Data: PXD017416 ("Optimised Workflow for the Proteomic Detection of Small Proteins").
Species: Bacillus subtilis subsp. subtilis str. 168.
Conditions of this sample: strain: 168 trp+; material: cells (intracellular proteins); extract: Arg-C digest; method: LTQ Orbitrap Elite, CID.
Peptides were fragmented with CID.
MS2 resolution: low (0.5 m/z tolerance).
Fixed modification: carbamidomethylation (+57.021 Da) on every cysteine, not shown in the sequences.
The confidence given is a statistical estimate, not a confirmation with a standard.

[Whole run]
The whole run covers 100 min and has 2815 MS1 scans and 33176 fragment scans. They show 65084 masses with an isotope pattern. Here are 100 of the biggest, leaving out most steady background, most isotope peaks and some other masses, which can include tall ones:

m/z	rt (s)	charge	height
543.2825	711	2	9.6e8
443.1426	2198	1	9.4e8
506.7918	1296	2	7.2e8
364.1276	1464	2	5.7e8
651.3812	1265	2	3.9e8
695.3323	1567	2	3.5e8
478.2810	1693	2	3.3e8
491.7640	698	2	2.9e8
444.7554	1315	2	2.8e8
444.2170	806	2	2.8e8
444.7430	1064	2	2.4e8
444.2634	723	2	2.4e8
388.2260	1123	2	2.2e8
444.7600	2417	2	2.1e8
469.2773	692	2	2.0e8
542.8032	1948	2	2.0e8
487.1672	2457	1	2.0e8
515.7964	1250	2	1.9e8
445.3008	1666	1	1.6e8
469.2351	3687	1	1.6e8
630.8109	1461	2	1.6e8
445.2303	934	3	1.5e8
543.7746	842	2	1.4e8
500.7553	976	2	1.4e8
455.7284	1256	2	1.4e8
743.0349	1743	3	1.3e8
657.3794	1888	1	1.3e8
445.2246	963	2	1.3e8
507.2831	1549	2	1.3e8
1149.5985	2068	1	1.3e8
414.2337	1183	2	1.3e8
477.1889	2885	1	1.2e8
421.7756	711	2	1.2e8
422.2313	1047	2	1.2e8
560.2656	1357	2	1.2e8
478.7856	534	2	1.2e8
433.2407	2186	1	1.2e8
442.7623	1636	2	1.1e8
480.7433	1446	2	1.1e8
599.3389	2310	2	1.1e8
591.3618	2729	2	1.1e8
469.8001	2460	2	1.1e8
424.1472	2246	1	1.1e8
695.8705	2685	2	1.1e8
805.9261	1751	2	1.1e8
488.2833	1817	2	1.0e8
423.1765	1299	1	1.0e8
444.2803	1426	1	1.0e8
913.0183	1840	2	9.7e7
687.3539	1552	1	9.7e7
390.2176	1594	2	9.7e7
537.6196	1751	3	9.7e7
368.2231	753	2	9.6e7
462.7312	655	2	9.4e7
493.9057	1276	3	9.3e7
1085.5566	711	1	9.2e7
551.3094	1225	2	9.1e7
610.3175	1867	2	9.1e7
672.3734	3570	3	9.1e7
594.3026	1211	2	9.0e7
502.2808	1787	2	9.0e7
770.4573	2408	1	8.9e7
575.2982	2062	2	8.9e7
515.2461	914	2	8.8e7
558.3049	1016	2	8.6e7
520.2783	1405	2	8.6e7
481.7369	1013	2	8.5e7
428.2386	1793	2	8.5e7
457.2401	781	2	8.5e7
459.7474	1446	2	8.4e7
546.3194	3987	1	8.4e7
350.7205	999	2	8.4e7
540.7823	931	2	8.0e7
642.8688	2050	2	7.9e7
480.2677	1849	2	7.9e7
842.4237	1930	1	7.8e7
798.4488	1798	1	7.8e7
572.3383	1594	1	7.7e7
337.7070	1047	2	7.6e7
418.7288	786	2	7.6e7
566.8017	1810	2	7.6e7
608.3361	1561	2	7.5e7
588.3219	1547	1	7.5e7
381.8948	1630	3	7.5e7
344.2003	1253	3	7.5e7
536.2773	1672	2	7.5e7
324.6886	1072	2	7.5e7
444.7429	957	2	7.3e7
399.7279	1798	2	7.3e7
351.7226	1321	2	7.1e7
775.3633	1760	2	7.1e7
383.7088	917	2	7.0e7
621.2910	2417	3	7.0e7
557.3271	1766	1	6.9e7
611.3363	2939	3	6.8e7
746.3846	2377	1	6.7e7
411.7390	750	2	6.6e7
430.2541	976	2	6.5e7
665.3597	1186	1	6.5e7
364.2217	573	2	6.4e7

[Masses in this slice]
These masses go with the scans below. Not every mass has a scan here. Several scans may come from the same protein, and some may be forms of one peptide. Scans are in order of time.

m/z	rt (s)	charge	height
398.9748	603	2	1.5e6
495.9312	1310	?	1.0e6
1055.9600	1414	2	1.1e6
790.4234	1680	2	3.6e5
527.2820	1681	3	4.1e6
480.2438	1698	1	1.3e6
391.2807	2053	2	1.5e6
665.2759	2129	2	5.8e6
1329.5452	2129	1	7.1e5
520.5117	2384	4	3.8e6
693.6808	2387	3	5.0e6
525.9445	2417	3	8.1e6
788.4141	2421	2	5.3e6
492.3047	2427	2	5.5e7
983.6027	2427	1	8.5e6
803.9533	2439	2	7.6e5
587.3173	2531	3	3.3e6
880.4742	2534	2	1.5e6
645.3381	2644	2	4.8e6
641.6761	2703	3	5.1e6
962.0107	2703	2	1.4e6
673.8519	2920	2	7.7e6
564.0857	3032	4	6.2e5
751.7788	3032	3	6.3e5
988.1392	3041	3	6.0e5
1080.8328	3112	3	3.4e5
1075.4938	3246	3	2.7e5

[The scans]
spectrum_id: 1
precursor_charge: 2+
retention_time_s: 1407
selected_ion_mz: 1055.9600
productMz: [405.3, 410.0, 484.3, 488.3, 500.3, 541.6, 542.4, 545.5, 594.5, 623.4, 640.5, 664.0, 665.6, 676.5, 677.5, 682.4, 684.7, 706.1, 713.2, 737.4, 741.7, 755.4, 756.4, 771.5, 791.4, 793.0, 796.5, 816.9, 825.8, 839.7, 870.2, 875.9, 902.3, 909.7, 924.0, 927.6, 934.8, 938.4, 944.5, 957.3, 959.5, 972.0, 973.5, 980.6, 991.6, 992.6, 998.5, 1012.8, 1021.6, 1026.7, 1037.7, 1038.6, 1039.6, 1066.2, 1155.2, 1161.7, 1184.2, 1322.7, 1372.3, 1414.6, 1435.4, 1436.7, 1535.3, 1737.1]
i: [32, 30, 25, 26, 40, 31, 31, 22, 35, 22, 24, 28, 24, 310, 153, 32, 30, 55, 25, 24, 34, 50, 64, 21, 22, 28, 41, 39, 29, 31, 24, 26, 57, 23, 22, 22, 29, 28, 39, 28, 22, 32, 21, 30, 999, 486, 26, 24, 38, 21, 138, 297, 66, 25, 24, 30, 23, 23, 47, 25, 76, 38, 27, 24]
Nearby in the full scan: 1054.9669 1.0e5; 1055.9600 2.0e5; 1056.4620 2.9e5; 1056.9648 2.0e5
Labelled peaks: no assignments
Proposed sequence: no peptide assigned

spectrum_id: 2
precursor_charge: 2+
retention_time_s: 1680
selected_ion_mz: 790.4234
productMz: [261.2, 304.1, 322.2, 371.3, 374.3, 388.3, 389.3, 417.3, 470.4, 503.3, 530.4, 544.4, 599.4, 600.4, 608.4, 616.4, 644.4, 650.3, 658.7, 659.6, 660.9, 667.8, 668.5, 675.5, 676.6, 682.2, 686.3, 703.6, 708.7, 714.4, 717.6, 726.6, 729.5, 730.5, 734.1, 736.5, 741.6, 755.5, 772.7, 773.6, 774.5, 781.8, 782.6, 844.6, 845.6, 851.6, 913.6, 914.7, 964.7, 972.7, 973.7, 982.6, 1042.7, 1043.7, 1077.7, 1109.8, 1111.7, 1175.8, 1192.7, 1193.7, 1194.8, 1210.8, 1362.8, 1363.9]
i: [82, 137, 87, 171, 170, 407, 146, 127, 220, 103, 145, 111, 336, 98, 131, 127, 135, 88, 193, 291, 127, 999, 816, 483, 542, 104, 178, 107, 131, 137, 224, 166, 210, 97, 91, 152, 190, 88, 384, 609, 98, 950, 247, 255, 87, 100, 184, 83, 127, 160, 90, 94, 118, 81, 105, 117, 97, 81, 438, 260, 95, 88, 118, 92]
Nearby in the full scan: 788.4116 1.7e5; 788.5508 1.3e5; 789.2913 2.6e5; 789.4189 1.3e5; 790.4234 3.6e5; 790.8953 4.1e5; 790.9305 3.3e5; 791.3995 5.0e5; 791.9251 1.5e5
Labelled peaks: 388.3 [y4]; 503.3 [y5 +D]; 616.4 [y6 +L]; 729.5 [y7 +L]; 844.6 [y8 +D]; 972.7 [y9 +K]; 1109.8 [y10 +H]; 676.6 [y12 2+ +QN]; 734.1 [y13 2+ +D]; 608.4 [b5]; 736.5 [b6 +K]; 851.6 [b7 +D]; 1077.7 [b9 +LL]; 1192.7 [b10 +D]; 1362.8 [b12 +GI]; 717.6 [b13 2+ +A]; 371.3 [y4-NH3]; 599.4 [y6-NH3]; 781.8 [precursor-H2O 2+]; 389.3 [y4 isotope]; 600.4 [y6-NH3 isotope]; 730.5 [y7 isotope]; 845.6 [y8 isotope]; 973.7 [y9 isotope]; 1193.7 [b10 isotope]; 1363.9 [b12 isotope]
Proposed sequence: LDQNHKDLLDGIAK
Conf.: 0.99
Source protein: ATP synthase subunit alpha (atpA, P37808)

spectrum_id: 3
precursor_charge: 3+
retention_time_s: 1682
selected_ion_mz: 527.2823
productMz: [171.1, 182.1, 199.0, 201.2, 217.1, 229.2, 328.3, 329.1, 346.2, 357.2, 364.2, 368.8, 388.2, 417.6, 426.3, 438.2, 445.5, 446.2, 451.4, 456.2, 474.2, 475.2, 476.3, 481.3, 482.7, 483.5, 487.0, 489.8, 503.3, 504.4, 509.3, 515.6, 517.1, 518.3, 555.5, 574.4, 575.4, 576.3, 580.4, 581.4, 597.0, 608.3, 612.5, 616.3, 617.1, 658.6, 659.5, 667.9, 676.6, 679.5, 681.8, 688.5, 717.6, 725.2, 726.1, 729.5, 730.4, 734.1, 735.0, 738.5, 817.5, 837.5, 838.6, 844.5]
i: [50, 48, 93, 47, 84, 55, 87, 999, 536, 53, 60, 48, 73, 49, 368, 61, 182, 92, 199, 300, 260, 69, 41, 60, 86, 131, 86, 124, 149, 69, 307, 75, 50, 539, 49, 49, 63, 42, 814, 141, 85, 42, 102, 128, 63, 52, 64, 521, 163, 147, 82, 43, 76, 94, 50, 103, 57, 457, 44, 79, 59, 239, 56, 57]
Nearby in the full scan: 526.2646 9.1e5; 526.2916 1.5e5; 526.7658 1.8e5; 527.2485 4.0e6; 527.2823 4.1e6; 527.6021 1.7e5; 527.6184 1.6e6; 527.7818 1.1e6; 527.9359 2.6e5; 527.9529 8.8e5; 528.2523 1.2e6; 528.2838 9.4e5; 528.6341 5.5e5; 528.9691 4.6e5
Same neutral mass as scan 2, at another charge and at about the same time. Recurring here: scan 2's b5, y4, y5, y6, y7, y8, y12 2+ and y13 2+.
Labelled peaks: 388.2 [y4]; 503.3 [y5 +D]; 616.3 [y6 +L]; 729.5 [y7 +L]; 844.5 [y8 +D]; 487.0 [y9 2+ +K]; 555.5 [y10 2+ +H]; 612.5 [y11 2+ +N]; 676.6 [y12 2+ +Q]; 451.4 [y12 3+]; 734.1 [y13 2+ +D]; 489.8 [y13 3+]; 229.2 [b2 +LD]; 357.2 [b3 +Q]; 608.3 [b5 +NH]; 426.3 [b7 2+ +KD]; 482.7 [b8 2+ +L]; 597.0 [b10 2+ +LD]; 681.8 [b12 2+ +GI]; 329.1 [a3]; 617.1 [y6 isotope]; 730.4 [y7 isotope]
Proposed sequence: LDQNHKDLLDGIAK
Conf.: 0.99
Source protein: ATP synthase subunit alpha (atpA, P37808)

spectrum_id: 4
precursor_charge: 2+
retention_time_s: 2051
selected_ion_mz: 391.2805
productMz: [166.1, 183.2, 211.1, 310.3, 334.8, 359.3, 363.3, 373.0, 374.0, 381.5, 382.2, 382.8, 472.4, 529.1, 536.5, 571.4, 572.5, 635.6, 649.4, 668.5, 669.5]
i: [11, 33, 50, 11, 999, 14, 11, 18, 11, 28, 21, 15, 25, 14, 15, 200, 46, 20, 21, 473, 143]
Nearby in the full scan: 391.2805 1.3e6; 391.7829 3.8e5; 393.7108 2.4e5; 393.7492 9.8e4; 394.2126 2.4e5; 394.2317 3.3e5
Labelled peaks: 359.3 [y3 +IVK]; 472.4 [y4 +L]; 571.4 [y5 +V]; 668.5 [y6 +P]; 334.8 [y6 2+]; 211.1 [b2 +IP]; 183.2 [a2]; 382.2 [precursor-H2O 2+]; 572.5 [y5 isotope]; 669.5 [y6 isotope]
Proposed sequence: IPVLIVK
Conf.: 0.99
Source protein: Stress response protein NhaX (nhaX, O07552)

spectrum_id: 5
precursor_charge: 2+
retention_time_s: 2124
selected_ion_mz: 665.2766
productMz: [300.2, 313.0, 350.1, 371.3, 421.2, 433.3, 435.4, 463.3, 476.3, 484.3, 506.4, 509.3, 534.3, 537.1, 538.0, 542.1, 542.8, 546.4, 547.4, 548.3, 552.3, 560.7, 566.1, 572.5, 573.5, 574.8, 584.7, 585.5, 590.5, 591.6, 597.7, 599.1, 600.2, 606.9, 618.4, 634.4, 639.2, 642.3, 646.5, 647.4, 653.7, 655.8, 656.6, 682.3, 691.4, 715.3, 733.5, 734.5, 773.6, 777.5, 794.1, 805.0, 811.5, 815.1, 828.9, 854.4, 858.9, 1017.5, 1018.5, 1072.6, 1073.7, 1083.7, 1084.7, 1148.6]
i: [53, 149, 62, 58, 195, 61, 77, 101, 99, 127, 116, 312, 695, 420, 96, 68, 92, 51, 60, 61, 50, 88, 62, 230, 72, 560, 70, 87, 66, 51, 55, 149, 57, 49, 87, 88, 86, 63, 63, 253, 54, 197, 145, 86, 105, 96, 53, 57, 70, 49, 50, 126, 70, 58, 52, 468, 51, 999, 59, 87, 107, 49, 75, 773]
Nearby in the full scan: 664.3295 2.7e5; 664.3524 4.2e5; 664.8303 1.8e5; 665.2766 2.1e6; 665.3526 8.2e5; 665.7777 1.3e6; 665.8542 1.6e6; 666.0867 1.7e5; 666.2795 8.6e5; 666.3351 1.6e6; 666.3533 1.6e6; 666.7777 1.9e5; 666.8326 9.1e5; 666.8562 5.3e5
Labelled peaks: 476.3 [y3 +YMY]; 639.2 [y4 +Y]; 433.3 [b3 +RFE]; 691.4 [b5 +EE]; 854.4 [b6 +Y]; 1017.5 [b7 +Y]; 509.3 [b7 2+]; 1148.6 [b8 +M]; 574.8 [b8 2+]; 1018.5 [b7 isotope]
Proposed sequence: RFEEEYYMY
Conf.: 0.98
Source protein: ATP synthase subunit alpha (atpA, P37808)

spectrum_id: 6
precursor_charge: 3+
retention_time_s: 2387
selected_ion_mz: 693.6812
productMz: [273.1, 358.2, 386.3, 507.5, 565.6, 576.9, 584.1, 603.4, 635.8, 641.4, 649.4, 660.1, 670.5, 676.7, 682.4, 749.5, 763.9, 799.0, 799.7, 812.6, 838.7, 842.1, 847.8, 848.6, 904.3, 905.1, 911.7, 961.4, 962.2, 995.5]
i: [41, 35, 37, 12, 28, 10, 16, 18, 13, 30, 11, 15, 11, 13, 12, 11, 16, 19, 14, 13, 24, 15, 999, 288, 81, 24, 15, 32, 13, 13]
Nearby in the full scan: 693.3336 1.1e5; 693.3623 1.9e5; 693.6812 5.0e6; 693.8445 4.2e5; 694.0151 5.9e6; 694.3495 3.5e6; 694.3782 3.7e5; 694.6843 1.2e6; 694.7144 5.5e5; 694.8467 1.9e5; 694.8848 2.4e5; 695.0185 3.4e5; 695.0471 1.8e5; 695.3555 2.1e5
Labelled peaks: 847.8 [y15 2+]; 565.6 [y15 3+]; 904.3 [y16 2+ +L]; 961.4 [y17 2+ +N]; 273.1 [b3 +TGN]; 386.3 [b4 +L]; 838.7 [y15-H2O 2+]; 358.2 [a4]
Proposed sequence: TGNLPADEDFKAAIEGFKR
Conf.: 0.99
Source protein: ATP synthase subunit alpha (atpA, P37808)

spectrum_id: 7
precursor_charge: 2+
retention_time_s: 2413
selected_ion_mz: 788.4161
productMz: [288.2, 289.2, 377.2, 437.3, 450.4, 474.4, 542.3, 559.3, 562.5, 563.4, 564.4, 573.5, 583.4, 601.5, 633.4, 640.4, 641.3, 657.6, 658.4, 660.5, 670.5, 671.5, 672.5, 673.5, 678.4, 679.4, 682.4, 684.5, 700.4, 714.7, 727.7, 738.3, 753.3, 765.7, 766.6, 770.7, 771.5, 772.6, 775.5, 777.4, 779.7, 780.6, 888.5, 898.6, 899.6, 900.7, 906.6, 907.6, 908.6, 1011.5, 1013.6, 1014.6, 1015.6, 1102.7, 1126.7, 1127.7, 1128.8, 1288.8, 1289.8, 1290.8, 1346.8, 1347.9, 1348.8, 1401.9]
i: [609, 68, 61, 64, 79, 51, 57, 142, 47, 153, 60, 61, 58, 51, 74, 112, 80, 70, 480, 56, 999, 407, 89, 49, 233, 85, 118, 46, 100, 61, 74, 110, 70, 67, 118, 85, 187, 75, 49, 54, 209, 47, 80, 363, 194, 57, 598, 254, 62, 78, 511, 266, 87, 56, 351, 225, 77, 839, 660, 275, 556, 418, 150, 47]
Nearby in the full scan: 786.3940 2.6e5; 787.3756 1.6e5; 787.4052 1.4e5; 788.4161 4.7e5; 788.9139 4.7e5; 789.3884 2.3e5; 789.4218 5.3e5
Labelled peaks: 288.2 [y2 +IR]; 474.4 [y4 +AD]; 573.5 [y5 +V]; 670.5 [y6 +P]; 898.6 [y8 +DI]; 1013.6 [y9 +D]; 1126.7 [y10 +L]; 1289.8 [y11 +Y]; 1346.8 [y12 +G]; 738.3 [y13 2+ +K]; 450.4 [b4]; 563.4 [b5 +L]; 678.4 [b6 +D]; 906.6 [b8 +DI]; 1102.7 [b10 +PV]; 1288.8 [b12 +AD]; 1401.9 [b13 +I]; 765.7 [y7-H2O]; 766.6 [y7-NH3]; 660.5 [b6-H2O]; 775.5 [b7-H2O]; 888.5 [b8-H2O]; 779.7 [precursor-H2O 2+]; 564.4 [b5 isotope]; 671.5 [y6 isotope]; 679.4 [b6 isotope]; 899.6 [y8 isotope]; 907.6 [b8 isotope]; 1014.6 [y9 isotope]; 1127.7 [y10 isotope]; 1290.8 [y11 isotope]; 1347.9 [y12 isotope]
Proposed sequence: TKGYLDDIPVADIR
Conf.: 0.99
Source protein: ATP synthase subunit alpha (atpA, P37808)

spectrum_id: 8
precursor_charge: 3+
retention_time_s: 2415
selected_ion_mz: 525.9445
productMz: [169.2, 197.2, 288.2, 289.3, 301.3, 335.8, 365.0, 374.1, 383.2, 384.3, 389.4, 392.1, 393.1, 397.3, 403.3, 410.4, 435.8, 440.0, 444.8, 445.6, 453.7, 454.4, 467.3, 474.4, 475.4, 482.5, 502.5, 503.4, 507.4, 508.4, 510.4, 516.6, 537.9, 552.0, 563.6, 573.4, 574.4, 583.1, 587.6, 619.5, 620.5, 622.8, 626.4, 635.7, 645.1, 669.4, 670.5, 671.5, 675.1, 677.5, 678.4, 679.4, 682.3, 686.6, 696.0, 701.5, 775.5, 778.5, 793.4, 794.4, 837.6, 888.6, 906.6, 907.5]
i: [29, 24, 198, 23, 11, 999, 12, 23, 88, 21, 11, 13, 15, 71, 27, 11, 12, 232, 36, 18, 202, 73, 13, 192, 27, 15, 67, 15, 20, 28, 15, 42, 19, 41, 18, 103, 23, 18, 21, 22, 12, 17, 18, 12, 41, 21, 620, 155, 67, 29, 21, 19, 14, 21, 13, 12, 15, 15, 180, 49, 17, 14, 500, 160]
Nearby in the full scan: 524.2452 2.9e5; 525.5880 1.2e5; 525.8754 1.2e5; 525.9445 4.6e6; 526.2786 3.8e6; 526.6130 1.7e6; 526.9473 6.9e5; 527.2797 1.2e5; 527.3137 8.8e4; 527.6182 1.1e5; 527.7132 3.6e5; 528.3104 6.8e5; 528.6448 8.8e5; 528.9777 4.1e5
The same neutral mass as scan 7, at another charge and at about the same time. Recurring here: that scan's b6, b8, y2, y4, y5 and y6.
Labelled peaks: 288.2 [y2 +IR]; 403.3 [y3 +D]; 474.4 [y4 +A]; 573.4 [y5 +V]; 670.5 [y6 +P]; 335.8 [y6 2+]; 507.4 [y9 2+ +DDI]; 678.4 [b6]; 793.4 [b7 +D]; 397.3 [b7 2+]; 906.6 [b8 +I]; 453.7 [b8 2+]; 502.5 [b9 2+ +P]; 552.0 [b10 2+ +V]; 587.6 [b11 2+ +A]; 645.1 [b12 2+ +D]; 444.8 [b8-H2O 2+]; 475.4 [y4 isotope]; 574.4 [y5 isotope]; 671.5 [y6 isotope]; 794.4 [b7 isotope]; 907.5 [b8 isotope]
Proposed sequence: TKGYLDDIPVADIR
Conf.: 0.90
Source protein: ATP synthase subunit alpha (atpA, P37808)

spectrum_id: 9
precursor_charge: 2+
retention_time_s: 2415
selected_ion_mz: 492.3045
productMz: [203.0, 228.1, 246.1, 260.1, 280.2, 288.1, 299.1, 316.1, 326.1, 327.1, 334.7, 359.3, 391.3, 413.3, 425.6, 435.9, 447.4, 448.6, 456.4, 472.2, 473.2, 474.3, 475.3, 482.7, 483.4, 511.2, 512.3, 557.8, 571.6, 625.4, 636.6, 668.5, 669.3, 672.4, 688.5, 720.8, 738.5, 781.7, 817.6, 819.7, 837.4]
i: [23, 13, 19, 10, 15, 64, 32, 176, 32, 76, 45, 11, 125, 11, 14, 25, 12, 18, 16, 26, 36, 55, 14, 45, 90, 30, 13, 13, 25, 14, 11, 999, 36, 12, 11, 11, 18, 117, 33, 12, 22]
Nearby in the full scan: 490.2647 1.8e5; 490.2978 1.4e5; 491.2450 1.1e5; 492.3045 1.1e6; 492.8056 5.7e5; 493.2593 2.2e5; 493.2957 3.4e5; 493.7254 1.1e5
Against scan 4, the neutral mass is about 202.05 Da heavier. The peaks in common include scan 4's y4, y6 and y6 2+.
Labelled peaks: 472.2 [y4]; 668.5 [y6 +PV]; 334.7 [y6 2+]; 781.7 [y7 +I]; 391.3 [y7 2+]; 203.0 [b2 +SD]; 316.1 [b3 +I]; 837.4 [b8]; 288.1 [a3]; 483.4 [precursor-H2O 2+]; 669.3 [y6 isotope]
Proposed sequence: SDIPVLIVK
Conf.: 0.90
Source protein: Stress response protein NhaX (nhaX, O07552)

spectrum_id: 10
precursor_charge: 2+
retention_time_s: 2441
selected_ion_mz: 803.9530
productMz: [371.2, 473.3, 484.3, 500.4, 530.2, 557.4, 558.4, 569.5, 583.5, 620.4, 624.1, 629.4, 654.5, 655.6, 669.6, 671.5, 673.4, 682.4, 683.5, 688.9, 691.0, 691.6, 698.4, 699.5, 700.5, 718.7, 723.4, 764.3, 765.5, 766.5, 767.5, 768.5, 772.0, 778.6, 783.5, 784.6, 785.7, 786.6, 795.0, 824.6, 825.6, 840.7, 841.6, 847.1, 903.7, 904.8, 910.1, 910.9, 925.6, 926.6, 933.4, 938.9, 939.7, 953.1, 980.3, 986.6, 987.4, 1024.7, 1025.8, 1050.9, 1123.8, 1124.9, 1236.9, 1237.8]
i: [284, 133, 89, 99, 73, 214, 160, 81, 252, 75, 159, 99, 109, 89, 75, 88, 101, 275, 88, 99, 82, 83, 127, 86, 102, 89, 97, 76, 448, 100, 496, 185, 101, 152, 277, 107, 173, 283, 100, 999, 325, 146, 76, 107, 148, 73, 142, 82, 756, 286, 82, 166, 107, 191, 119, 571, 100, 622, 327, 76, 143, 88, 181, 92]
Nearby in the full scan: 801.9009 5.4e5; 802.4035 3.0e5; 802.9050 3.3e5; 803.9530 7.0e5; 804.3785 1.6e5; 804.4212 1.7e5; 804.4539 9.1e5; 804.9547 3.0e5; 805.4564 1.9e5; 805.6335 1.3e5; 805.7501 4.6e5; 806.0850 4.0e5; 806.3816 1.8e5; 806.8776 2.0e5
Labelled peaks: 371.2 [y3 +PVR]; 500.4 [y4 +E]; 557.4 [y5 +G]; 767.5 [y7 +PL]; 824.6 [y8 +G]; 925.6 [y9 +T]; 1024.7 [y10 +V]; 1123.8 [y11 +V]; 691.0 [y13 2+ +EQ]; 484.3 [b4]; 583.5 [b5 +V]; 783.5 [b7 +VT]; 840.7 [b8 +G]; 1050.9 [b10 +PL]; 765.5 [b7-H2O]; 654.5 [a6]; 795.0 [precursor-H2O 2+]; 768.5 [y7 isotope]; 784.6 [b7 isotope]; 825.6 [y8 isotope]; 841.6 [b8 isotope]; 926.6 [y9 isotope]; 1025.8 [y10 isotope]; 1124.9 [y11 isotope]
Proposed sequence: IIEQVVTGPLGEPVR
Conf.: 0.99
Source protein: Glycerate kinase (glxK, P42100)

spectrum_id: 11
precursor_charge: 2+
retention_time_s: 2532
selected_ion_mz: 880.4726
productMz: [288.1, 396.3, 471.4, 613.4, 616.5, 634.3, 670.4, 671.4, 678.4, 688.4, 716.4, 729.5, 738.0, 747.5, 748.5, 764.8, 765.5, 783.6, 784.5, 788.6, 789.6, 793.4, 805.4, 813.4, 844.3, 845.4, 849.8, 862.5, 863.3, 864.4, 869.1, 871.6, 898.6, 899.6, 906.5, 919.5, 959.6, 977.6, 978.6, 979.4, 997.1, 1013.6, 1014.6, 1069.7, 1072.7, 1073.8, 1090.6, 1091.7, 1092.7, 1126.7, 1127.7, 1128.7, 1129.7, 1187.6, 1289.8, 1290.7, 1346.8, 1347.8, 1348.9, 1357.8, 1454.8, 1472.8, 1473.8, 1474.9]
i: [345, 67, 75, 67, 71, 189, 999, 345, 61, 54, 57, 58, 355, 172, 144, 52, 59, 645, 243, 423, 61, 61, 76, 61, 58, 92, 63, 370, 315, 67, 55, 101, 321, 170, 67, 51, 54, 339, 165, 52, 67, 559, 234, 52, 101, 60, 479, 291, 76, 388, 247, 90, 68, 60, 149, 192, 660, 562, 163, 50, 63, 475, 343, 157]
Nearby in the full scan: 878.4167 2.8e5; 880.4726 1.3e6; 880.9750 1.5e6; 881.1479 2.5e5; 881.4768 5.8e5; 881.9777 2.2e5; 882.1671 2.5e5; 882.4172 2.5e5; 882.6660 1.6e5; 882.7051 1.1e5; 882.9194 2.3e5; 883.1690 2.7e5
Compared with scan 7, the neutral mass is about 184.11 Da heavier. The peaks in common include that scan's y2, y6, y8, y9, y10, y11, y12 and y13 2+. Shifted by that mass: that scan's b4 to 634.3 (b6 here), b5 to 747.5 (b7 here), b6 to 862.5 (b8 here), b8 to 1090.6 (b10 here), b12 to 1472.8 (b14 here).
Labelled peaks: 288.1 [y2 +IR]; 670.4 [y6]; 783.6 [y7 +I]; 898.6 [y8 +D]; 1013.6 [y9 +D]; 1126.7 [y10 +L]; 1289.8 [y11 +Y]; 1346.8 [y12 +G]; 738.0 [y13 2+ +K]; 788.6 [y14 2+ +T]; 471.4 [b5]; 634.3 [b6 +Y]; 747.5 [b7 +L]; 862.5 [b8 +D]; 977.6 [b9 +D]; 1090.6 [b10 +I]; 1187.6 [b11 +P]; 1357.8 [b13 +VA]; 1472.8 [b14 +D]; 793.4 [b15 2+ +I]; 765.5 [y7-H2O]; 396.3 [b4-H2O]; 616.5 [b6-H2O]; 729.5 [b7-H2O]; 959.6 [b9-H2O]; 1072.7 [b10-H2O]; 1454.8 [b14-H2O]; 845.4 [y15 2+ or b8-NH3]; 871.6 [precursor-H2O 2+]; 671.4 [y6 isotope]; 784.5 [y7 isotope]; 899.6 [y8 isotope]; 978.6 [b9 isotope]; 1014.6 [y9 isotope]; 1073.8 [b10-H2O isotope]; 1091.7 [b10 isotope]; 1127.7 [y10 isotope]; 1347.8 [y12 isotope]; 1473.8 [b14 isotope]
Proposed sequence: ALTKGYLDDIPVADIR
Conf.: 0.90
Source protein: ATP synthase subunit alpha (atpA, P37808)

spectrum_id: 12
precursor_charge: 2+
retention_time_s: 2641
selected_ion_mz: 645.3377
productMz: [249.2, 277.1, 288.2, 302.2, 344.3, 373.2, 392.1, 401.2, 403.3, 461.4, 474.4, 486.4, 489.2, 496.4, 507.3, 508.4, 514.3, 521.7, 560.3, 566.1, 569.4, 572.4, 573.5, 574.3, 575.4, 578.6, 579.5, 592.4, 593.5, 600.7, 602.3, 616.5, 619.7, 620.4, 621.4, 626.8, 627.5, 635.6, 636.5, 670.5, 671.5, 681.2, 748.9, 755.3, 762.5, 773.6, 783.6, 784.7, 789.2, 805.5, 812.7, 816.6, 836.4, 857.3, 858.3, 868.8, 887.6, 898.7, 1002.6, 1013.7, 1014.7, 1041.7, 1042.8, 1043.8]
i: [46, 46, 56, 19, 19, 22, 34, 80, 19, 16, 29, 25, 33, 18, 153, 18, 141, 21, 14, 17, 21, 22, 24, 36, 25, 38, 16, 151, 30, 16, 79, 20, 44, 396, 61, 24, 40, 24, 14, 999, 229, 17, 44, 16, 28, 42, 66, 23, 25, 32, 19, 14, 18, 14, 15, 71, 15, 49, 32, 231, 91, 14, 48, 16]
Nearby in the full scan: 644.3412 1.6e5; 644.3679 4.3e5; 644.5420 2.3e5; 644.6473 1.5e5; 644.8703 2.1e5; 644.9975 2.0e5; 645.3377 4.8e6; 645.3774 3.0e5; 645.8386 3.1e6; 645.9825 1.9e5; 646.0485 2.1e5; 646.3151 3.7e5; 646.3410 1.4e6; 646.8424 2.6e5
Against scan 8, the neutral mass is about 286.15 Da lighter. The peaks in common include that scan's y2, y3, y4, y5 and y6. Moved by the same mass: that scan's b7 to 507.3 (b4 here), b8 to 620.4 (b5 here).
Labelled peaks: 288.2 [y2 +IR]; 403.3 [y3 +D]; 474.4 [y4 +A]; 573.5 [y5 +V]; 670.5 [y6 +P]; 783.6 [y7 +I]; 898.7 [y8 +D]; 1013.7 [y9 +D]; 277.1 [b2 +YL]; 507.3 [b4 +DD]; 620.4 [b5 +I]; 887.6 [b8 +PVA]; 1002.6 [b9 +D]; 602.3 [b5-H2O]; 249.2 [a2]; 592.4 [a5]; 508.4 [b4 isotope]; 621.4 [b5 isotope]; 671.5 [y6 isotope]; 784.7 [y7 isotope]; 1014.7 [y9 isotope]
Proposed sequence: YLDDIPVADIR
Conf.: 0.99
Source protein: ATP synthase subunit alpha (atpA, P37808)

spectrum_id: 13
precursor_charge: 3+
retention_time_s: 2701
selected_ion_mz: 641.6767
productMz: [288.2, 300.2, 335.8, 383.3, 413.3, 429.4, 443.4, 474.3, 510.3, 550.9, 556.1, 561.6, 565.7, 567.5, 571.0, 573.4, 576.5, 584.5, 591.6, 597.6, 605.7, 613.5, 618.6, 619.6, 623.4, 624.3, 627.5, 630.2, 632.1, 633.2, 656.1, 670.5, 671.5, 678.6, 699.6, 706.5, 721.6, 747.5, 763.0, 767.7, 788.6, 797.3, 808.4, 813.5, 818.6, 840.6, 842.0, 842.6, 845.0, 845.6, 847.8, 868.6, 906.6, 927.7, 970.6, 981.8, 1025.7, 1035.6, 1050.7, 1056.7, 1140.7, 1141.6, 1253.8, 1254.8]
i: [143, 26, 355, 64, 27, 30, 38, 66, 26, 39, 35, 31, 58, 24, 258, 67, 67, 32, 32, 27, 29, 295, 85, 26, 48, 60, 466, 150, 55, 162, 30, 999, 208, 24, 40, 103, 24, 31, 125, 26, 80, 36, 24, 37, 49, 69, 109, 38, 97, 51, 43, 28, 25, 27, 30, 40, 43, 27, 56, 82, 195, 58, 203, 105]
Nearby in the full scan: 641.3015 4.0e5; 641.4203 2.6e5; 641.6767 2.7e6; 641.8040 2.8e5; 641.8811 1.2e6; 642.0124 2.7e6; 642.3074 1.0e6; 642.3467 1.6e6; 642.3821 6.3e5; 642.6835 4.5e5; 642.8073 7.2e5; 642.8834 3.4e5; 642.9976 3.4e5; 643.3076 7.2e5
Against scan 11, this peptide measures about 163.08 Da heavier. Shared peaks include that scan's y2, y6 and y14 2+. Moved by the same mass: scan 11's b9 to 1140.7 (b10 here), b10 to 1253.8 (b11 here).
Labelled peaks: 288.2 [y2 +IR]; 474.3 [y4 +AD]; 573.4 [y5 +V]; 670.5 [y6 +P]; 335.8 [y6 2+]; 788.6 [y14 2+]; 845.0 [y15 2+ +L]; 1140.7 [b10]; 571.0 [b10 2+]; 1253.8 [b11 +I]; 627.5 [b11 2+]; 818.6 [b15 2+]; 618.6 [b11-H2O 2+]; 671.5 [y6 isotope]; 1141.6 [b10 isotope]; 1254.8 [b11 isotope]
Proposed sequence: YALTKGYLDDIPVADIR
Conf.: 0.99
Source protein: ATP synthase subunit alpha (atpA, P37808)

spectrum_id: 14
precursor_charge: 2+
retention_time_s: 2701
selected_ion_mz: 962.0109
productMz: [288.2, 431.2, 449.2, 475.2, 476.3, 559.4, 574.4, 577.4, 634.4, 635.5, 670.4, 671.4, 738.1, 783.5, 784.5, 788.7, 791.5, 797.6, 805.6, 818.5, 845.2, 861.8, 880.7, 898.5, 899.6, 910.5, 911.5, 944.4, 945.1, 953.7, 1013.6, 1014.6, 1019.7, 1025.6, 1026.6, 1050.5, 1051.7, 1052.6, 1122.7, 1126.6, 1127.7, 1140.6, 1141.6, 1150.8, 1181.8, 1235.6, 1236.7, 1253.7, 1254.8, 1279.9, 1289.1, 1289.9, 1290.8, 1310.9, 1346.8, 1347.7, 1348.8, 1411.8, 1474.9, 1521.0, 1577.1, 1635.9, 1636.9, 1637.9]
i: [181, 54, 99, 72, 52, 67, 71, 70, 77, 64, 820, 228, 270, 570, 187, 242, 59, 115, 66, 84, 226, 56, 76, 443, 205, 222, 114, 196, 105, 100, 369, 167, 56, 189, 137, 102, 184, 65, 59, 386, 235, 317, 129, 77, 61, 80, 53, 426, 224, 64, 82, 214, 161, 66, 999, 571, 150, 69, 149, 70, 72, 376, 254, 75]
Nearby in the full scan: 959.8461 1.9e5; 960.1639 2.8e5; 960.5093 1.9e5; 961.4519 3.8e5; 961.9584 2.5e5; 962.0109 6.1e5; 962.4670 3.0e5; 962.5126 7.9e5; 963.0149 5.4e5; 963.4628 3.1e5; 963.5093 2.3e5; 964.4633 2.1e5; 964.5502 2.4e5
Same neutral mass as scan 13, in a different charge state and at about the same time. Shared peaks include that scan's b10, b11, b15 2+, y2, y6, y14 2+ and y15 2+.
Labelled peaks: 288.2 [y2 +IR]; 670.4 [y6]; 783.5 [y7 +I]; 898.5 [y8 +D]; 1013.6 [y9 +D]; 1126.6 [y10 +L]; 1289.9 [y11 +Y]; 1346.8 [y12 +G]; 1474.9 [y13 +K]; 738.1 [y13 2+]; 788.7 [y14 2+ +T]; 845.2 [y15 2+ +L]; 449.2 [b4]; 577.4 [b5 +K]; 634.4 [b6 +G]; 797.6 [b7 +Y]; 910.5 [b8 +L]; 1025.6 [b9 +D]; 1140.6 [b10 +D]; 1253.7 [b11 +I]; 1521.0 [b14 +PVA]; 1635.9 [b15 +D]; 818.5 [b15 2+]; 431.2 [b4-H2O]; 559.4 [b5-H2O]; 1122.7 [b10-H2O]; 1235.6 [b11-H2O]; 671.4 [y6 isotope]; 784.5 [y7 isotope]; 899.6 [y8 isotope]; 911.5 [b8 isotope]; 1014.6 [y9 isotope]; 1026.6 [b9 isotope]; 1127.7 [y10 isotope]; 1141.6 [b10 isotope]; 1254.8 [b11 isotope]; 1290.8 [y11 isotope]; 1347.7 [y12 isotope]; 1636.9 [b15 isotope]
Proposed sequence: YALTKGYLDDIPVADIR
Conf.: 0.99
Source protein: ATP synthase subunit alpha (atpA, P37808)

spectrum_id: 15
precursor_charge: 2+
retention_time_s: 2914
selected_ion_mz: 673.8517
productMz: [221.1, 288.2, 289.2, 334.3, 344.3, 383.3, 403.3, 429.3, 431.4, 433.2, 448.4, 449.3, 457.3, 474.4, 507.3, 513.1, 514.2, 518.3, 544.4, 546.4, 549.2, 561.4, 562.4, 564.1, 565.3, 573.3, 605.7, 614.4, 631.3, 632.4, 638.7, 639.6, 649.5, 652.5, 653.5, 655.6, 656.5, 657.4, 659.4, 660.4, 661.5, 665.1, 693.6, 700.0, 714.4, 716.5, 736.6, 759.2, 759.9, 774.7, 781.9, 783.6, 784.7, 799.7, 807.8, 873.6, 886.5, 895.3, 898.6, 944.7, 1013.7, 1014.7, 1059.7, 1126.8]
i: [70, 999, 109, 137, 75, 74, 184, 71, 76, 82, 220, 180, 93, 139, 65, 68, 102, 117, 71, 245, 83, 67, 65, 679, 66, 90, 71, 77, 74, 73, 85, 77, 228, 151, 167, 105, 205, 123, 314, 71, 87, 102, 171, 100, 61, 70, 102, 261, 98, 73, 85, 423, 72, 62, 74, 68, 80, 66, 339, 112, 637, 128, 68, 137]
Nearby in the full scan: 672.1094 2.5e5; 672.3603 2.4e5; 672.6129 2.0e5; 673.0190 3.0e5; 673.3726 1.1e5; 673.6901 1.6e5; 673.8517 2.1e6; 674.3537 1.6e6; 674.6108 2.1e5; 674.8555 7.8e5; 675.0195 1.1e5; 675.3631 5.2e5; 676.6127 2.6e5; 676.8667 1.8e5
Compared with scan 12, the neutral mass is about 57.03 Da heavier. The peaks in common include scan 12's y2, y3, y4, y5, y7, y8 and y9. Shifted by that mass: that scan's b2 to 334.3 (b3 here), b8 to 944.7 (b9 here), b9 to 1059.7 (b10 here).
Labelled peaks: 288.2 [y2 +IR]; 403.3 [y3 +D]; 474.4 [y4 +A]; 573.3 [y5 +V]; 783.6 [y7 +IP]; 898.6 [y8 +D]; 1013.7 [y9 +D]; 507.3 [y9 2+]; 1126.8 [y10 +L]; 564.1 [y10 2+]; 221.1 [b2 +GY]; 334.3 [b3 +L]; 449.3 [b4 +D]; 873.6 [b8]; 944.7 [b9 +A]; 1059.7 [b10 +D]; 457.3 [y4-NH3]; 652.5 [y6-H2O]; 653.5 [y6-NH3]; 431.4 [b4-H2O]; 546.4 [b5-H2O]; 659.4 [b6-H2O]; 649.5 [a6]; 665.1 [precursor-H2O 2+]; 784.7 [y7 isotope]; 1014.7 [y9 isotope]
Proposed sequence: GYLDDIPVADIR
Conf.: 0.99
Source protein: ATP synthase subunit alpha (atpA, P37808)

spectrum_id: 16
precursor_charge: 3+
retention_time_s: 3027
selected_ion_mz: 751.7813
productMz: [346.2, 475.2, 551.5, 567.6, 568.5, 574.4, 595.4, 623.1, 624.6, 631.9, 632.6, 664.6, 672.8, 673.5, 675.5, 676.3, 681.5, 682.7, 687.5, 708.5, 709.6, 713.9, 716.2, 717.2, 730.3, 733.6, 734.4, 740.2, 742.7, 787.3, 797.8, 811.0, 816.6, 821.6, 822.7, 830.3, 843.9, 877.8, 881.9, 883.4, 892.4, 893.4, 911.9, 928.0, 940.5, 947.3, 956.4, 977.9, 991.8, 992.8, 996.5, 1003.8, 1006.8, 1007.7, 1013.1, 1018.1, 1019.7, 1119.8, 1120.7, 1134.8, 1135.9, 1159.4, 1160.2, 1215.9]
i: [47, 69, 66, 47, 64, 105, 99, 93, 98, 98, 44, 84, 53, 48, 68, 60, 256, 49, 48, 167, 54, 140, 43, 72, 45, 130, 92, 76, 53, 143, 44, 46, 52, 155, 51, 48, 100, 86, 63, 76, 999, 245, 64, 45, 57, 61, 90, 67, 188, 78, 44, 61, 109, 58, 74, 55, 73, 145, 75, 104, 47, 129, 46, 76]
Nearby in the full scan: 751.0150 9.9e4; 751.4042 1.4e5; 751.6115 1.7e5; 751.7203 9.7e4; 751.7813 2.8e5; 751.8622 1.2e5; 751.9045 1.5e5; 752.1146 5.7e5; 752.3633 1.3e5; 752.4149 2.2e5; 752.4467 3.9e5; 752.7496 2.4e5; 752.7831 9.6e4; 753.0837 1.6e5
Labelled peaks: 595.4 [y5]; 708.5 [y6 +L]; 821.6 [y7 +I]; 991.8 [y9 +VA]; 1119.8 [y10 +Q]; 624.6 [y11 2+ +K]; 787.3 [y14 2+ +PVE]; 843.9 [y15 2+ +L]; 892.4 [y16 2+ +P]; 956.4 [y17 2+ +K]; 1013.1 [y18 2+ +N]; 713.9 [y19 3+ +L]; 877.8 [b8]; 1006.8 [b9 +E]; 1134.8 [b10 +K]; 717.2 [b13 2+ +QVA]; 830.3 [b15 2+ +IL]; 911.9 [b16 2+ +Y]; 1003.8 [b18 2+ +AL]; 623.1 [b11-H2O 2+]; 681.5 [b6 or b12 2+]; 709.6 [y6 isotope]; 822.7 [y7 isotope]; 992.8 [y9 isotope]; 1007.7 [b9 isotope]; 1120.7 [y10 isotope]; 1135.9 [b10 isotope]
Proposed sequence: DLNKPLPVEKQVAILYALTK
Conf.: 0.99
Source protein: ATP synthase subunit alpha (atpA, P37808)

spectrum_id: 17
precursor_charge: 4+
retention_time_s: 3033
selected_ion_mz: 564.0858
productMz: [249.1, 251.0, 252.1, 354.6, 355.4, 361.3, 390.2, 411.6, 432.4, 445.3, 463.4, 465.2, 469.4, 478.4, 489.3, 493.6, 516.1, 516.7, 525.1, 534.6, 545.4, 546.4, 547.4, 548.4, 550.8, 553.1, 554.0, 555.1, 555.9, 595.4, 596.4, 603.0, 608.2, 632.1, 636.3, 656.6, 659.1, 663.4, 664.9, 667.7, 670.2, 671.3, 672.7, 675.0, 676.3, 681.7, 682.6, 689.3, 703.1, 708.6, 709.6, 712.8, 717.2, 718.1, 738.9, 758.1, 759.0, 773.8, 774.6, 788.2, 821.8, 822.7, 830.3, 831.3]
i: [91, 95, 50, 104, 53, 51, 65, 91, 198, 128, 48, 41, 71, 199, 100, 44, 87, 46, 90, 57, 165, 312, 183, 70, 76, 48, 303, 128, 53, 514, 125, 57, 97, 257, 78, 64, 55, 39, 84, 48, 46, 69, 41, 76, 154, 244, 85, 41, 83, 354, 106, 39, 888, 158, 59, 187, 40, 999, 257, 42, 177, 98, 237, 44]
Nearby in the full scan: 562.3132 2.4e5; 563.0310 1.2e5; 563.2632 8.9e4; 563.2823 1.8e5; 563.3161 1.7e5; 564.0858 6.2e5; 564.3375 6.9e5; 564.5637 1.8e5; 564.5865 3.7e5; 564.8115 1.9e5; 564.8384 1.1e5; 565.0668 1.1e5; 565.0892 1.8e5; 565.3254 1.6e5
The same neutral mass as scan 16, at another charge and at about the same time. The peaks in common include scan 16's b13 2+, b15 2+, y5 and y6.
Labelled peaks: 361.3 [y3 +LTK]; 432.4 [y4 +A]; 595.4 [y5 +Y]; 708.6 [y6 +L]; 411.6 [y7 2+ +I]; 717.2 [b13 2+]; 773.8 [b14 2+ +I]; 830.3 [b15 2+ +L]; 554.0 [b15 3+]; 632.1 [b11 2+ or b17 3+]; 681.7 [b12 2+ or b6]; 821.8 [y7 or b15-NH3 2+]; 596.4 [y5 isotope]; 709.6 [y6 isotope]
Proposed sequence: DLNKPLPVEKQVAILYALTK
Conf.: 0.99
Source protein: ATP synthase subunit alpha (atpA, P37808)

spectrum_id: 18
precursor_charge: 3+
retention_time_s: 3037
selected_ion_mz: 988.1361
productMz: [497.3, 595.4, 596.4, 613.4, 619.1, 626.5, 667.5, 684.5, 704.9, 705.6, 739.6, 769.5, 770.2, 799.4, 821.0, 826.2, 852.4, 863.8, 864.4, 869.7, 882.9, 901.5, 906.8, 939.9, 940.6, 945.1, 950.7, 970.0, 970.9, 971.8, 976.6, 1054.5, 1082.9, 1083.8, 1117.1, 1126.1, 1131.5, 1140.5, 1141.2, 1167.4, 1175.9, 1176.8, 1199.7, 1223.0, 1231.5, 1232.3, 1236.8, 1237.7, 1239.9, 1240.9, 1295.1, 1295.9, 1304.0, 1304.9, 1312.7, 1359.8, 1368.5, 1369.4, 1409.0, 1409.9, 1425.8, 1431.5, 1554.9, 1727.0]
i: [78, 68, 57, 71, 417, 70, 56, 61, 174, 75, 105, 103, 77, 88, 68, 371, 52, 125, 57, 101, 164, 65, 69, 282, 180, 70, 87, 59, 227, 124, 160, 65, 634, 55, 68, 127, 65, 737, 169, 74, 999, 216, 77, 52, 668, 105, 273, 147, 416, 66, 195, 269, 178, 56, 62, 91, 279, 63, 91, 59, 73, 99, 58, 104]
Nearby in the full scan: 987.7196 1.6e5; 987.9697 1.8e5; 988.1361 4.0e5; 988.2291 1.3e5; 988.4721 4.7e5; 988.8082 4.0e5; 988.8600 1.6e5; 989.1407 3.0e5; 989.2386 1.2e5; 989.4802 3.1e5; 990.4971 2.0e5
Labelled peaks: 626.5 [y5]; 739.6 [y6 +I]; 939.9 [y8 +SI]; 1236.8 [y11 +PAE]; 619.1 [y11 2+]; 1409.0 [y13 +GD]; 826.2 [y15 2+ +LE]; 882.9 [y16 2+ +I]; 1054.5 [y19 2+ +DID]; 1082.9 [y20 2+ +G]; 1140.5 [y21 2+ +D]; 1175.9 [y22 2+ +A]; 1239.9 [y23 2+ +Q]; 1304.0 [y24 2+ +Q]; 869.7 [y24 3+]; 1368.5 [y25 2+ +E]; 950.7 [y26 3+ +N]; 613.4 [b5]; 684.5 [b6 +A]; 799.4 [b7 +D]; 1199.7 [b11]; 1312.7 [b12 +I]; 1554.9 [b14 +LE]; 1727.0 [b16 +GD]; 1131.5 [y21-H2O 2+]; 595.4 [b5-H2O]; 667.5 [b6-NH3]; 1295.1 [y24-H2O 2+ or b12-H2O]; 1237.7 [y11 isotope]; 1409.9 [y13 isotope]
Proposed sequence: LNEQQADGDIDILEGDPAESIIEHANR
Conf.: 0.99
Source protein: Stress response protein NhaX (nhaX, O07552)

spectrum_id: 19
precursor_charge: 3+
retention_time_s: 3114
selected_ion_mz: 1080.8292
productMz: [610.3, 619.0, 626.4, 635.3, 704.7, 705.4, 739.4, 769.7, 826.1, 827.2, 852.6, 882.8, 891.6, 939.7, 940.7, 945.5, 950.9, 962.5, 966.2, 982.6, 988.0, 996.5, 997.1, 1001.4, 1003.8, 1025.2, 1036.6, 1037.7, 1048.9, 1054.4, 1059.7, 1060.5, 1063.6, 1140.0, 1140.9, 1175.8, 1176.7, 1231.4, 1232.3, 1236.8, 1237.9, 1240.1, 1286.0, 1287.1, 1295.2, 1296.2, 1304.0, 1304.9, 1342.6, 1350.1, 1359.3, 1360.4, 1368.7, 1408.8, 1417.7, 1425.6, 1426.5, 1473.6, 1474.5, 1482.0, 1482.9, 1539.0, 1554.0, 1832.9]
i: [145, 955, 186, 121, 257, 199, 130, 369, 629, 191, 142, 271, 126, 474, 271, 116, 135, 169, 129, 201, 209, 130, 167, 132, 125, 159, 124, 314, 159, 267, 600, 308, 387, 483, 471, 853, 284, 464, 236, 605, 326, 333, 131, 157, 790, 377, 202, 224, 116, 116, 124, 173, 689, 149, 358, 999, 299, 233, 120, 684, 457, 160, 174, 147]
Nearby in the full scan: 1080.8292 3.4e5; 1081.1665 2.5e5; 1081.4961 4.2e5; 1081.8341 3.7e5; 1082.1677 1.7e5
Compared with scan 18, the neutral mass is about 278.08 Da heavier. Recurring here: that scan's y11 2+, y13, y15 2+, y16 2+, y19 2+, y22 2+, y24 2+ and y26 3+. Shifted by that mass: that scan's b5 to 891.6 (b7 here), b6 to 962.5 (b8 here), b14 to 1832.9 (b16 here).
Labelled peaks: 626.4 [y5]; 739.4 [y6 +I]; 852.6 [y7 +I]; 939.7 [y8 +S]; 1236.8 [y11 +PAE]; 619.0 [y11 2+]; 1408.8 [y13 +GD]; 769.7 [y14 2+ +E]; 826.1 [y15 2+ +L]; 882.8 [y16 2+ +I]; 996.5 [y18 2+ +ID]; 1054.4 [y19 2+ +D]; 1175.8 [y22 2+ +ADG]; 1304.0 [y24 2+ +QQ]; 1425.6 [y26 2+ +NE]; 950.9 [y26 3+]; 1482.0 [y27 2+ +L]; 635.3 [b5]; 891.6 [b7 +QQ]; 962.5 [b8 +A]; 1832.9 [b16]; 1359.3 [y25-H2O 2+]; 945.5 [b17 2+ or b8-NH3]; 1140.0 [y10 or y21 2+]; 940.7 [y8 isotope]; 1237.9 [y11 isotope]
Proposed sequence: MM(ox)LNEQQADGDIDILEGDPAESIIEHANR
Conf.: 0.50
Other contenders: M(ox)MLNEQQADGDIDILEGDPAESIIEHANR, probability 0.45
Localization is not certain.
Source protein: Stress response protein NhaX (nhaX, O07552)

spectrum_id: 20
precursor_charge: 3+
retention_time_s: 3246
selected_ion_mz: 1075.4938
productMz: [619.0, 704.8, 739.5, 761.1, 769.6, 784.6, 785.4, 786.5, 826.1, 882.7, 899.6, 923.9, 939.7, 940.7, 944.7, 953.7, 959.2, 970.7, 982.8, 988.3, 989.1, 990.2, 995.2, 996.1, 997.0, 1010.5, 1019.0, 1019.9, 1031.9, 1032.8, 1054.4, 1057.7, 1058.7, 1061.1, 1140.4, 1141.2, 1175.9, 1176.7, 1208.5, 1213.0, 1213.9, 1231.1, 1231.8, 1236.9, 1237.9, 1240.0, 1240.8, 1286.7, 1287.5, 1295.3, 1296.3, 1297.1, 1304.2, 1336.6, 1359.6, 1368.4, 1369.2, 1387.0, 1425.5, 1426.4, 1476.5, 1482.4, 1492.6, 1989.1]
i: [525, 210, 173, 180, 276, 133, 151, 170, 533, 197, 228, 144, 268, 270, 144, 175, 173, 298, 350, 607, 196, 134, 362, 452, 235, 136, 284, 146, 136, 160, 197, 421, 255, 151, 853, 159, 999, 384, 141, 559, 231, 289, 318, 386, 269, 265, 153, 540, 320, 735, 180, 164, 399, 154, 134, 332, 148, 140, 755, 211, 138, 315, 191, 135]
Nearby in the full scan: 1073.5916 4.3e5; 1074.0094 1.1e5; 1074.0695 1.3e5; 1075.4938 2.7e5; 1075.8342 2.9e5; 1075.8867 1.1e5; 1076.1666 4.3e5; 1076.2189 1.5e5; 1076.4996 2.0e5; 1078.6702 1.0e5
Compared with scan 18, this peptide measures about 262.07 Da heavier. Shared peaks include that scan's y11, y15 2+, y16 2+, y19 2+, y21 2+, y22 2+, y23 2+ and y25 2+.
Labelled peaks: 739.5 [y6]; 1236.9 [y11]; 704.8 [y13 2+ +GD]; 769.6 [y14 2+ +E]; 826.1 [y15 2+ +L]; 882.7 [y16 2+ +I]; 1054.4 [y19 2+ +DID]; 1140.4 [y21 2+ +DG]; 1175.9 [y22 2+ +A]; 1240.0 [y23 2+ +Q]; 1368.4 [y25 2+ +EQ]; 1425.5 [y26 2+ +N]; 988.3 [y27 3+ +L]; 1031.9 [y28 3+ +M]; 995.2 [b18 2+]; 619.0 [y11 2+ or b5]; 939.7 [y8 or y17 2+]; 1237.9 [y11 isotope]
Proposed sequence: MMLNEQQADGDIDILEGDPAESIIEHANR
Conf.: 0.99
Source protein: Stress response protein NhaX (nhaX, O07552)

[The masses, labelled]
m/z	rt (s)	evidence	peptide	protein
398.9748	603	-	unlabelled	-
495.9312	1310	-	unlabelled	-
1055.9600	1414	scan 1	unlabelled	-
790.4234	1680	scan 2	LDQNHKDLLDGIAK	atpA
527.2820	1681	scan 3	LDQNHKDLLDGIAK	atpA
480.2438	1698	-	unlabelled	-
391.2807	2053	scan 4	IPVLIVK	nhaX
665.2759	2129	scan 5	RFEEEYYMY	atpA
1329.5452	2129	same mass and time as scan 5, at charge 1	RFEEEYYMY	atpA
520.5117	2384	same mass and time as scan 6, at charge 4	TGNLPADEDFKAAIEGFKR	atpA
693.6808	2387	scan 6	TGNLPADEDFKAAIEGFKR	atpA
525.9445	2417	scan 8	TKGYLDDIPVADIR	atpA
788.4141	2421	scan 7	TKGYLDDIPVADIR	atpA
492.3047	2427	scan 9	SDIPVLIVK	nhaX
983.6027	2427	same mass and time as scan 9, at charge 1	SDIPVLIVK	nhaX
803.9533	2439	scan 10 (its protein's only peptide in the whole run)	IIEQVVTGPLGEPVR	glxK (rests on one peptide)
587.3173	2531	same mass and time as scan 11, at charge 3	ALTKGYLDDIPVADIR	atpA
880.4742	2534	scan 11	ALTKGYLDDIPVADIR	atpA
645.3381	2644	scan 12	YLDDIPVADIR	atpA
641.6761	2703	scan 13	YALTKGYLDDIPVADIR	atpA
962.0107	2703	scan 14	YALTKGYLDDIPVADIR	atpA
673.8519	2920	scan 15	GYLDDIPVADIR	atpA
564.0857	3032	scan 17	DLNKPLPVEKQVAILYALTK	atpA
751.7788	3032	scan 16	DLNKPLPVEKQVAILYALTK	atpA
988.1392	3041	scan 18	LNEQQADGDIDILEGDPAESIIEHANR	nhaX
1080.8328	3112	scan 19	MM(ox)LNEQQADGDIDILEGDPAESIIEHANR (site uncertain)	nhaX
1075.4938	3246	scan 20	MMLNEQQADGDIDILEGDPAESIIEHANR	nhaX

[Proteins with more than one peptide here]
- Scans 2, 3, 5, 6, 7, 8, 11, 12, 13, 14, 15, 16 and 17: 9 peptides of ATP synthase subunit alpha (atpA, P37808). These scans cover residues 423-496 of its 502 residues.
- Scans 4, 9, 18, 19 and 20: 4 peptides of Stress response protein NhaX (nhaX, O07552). These scans cover residues 98-126 and 158-166 of its 166 residues.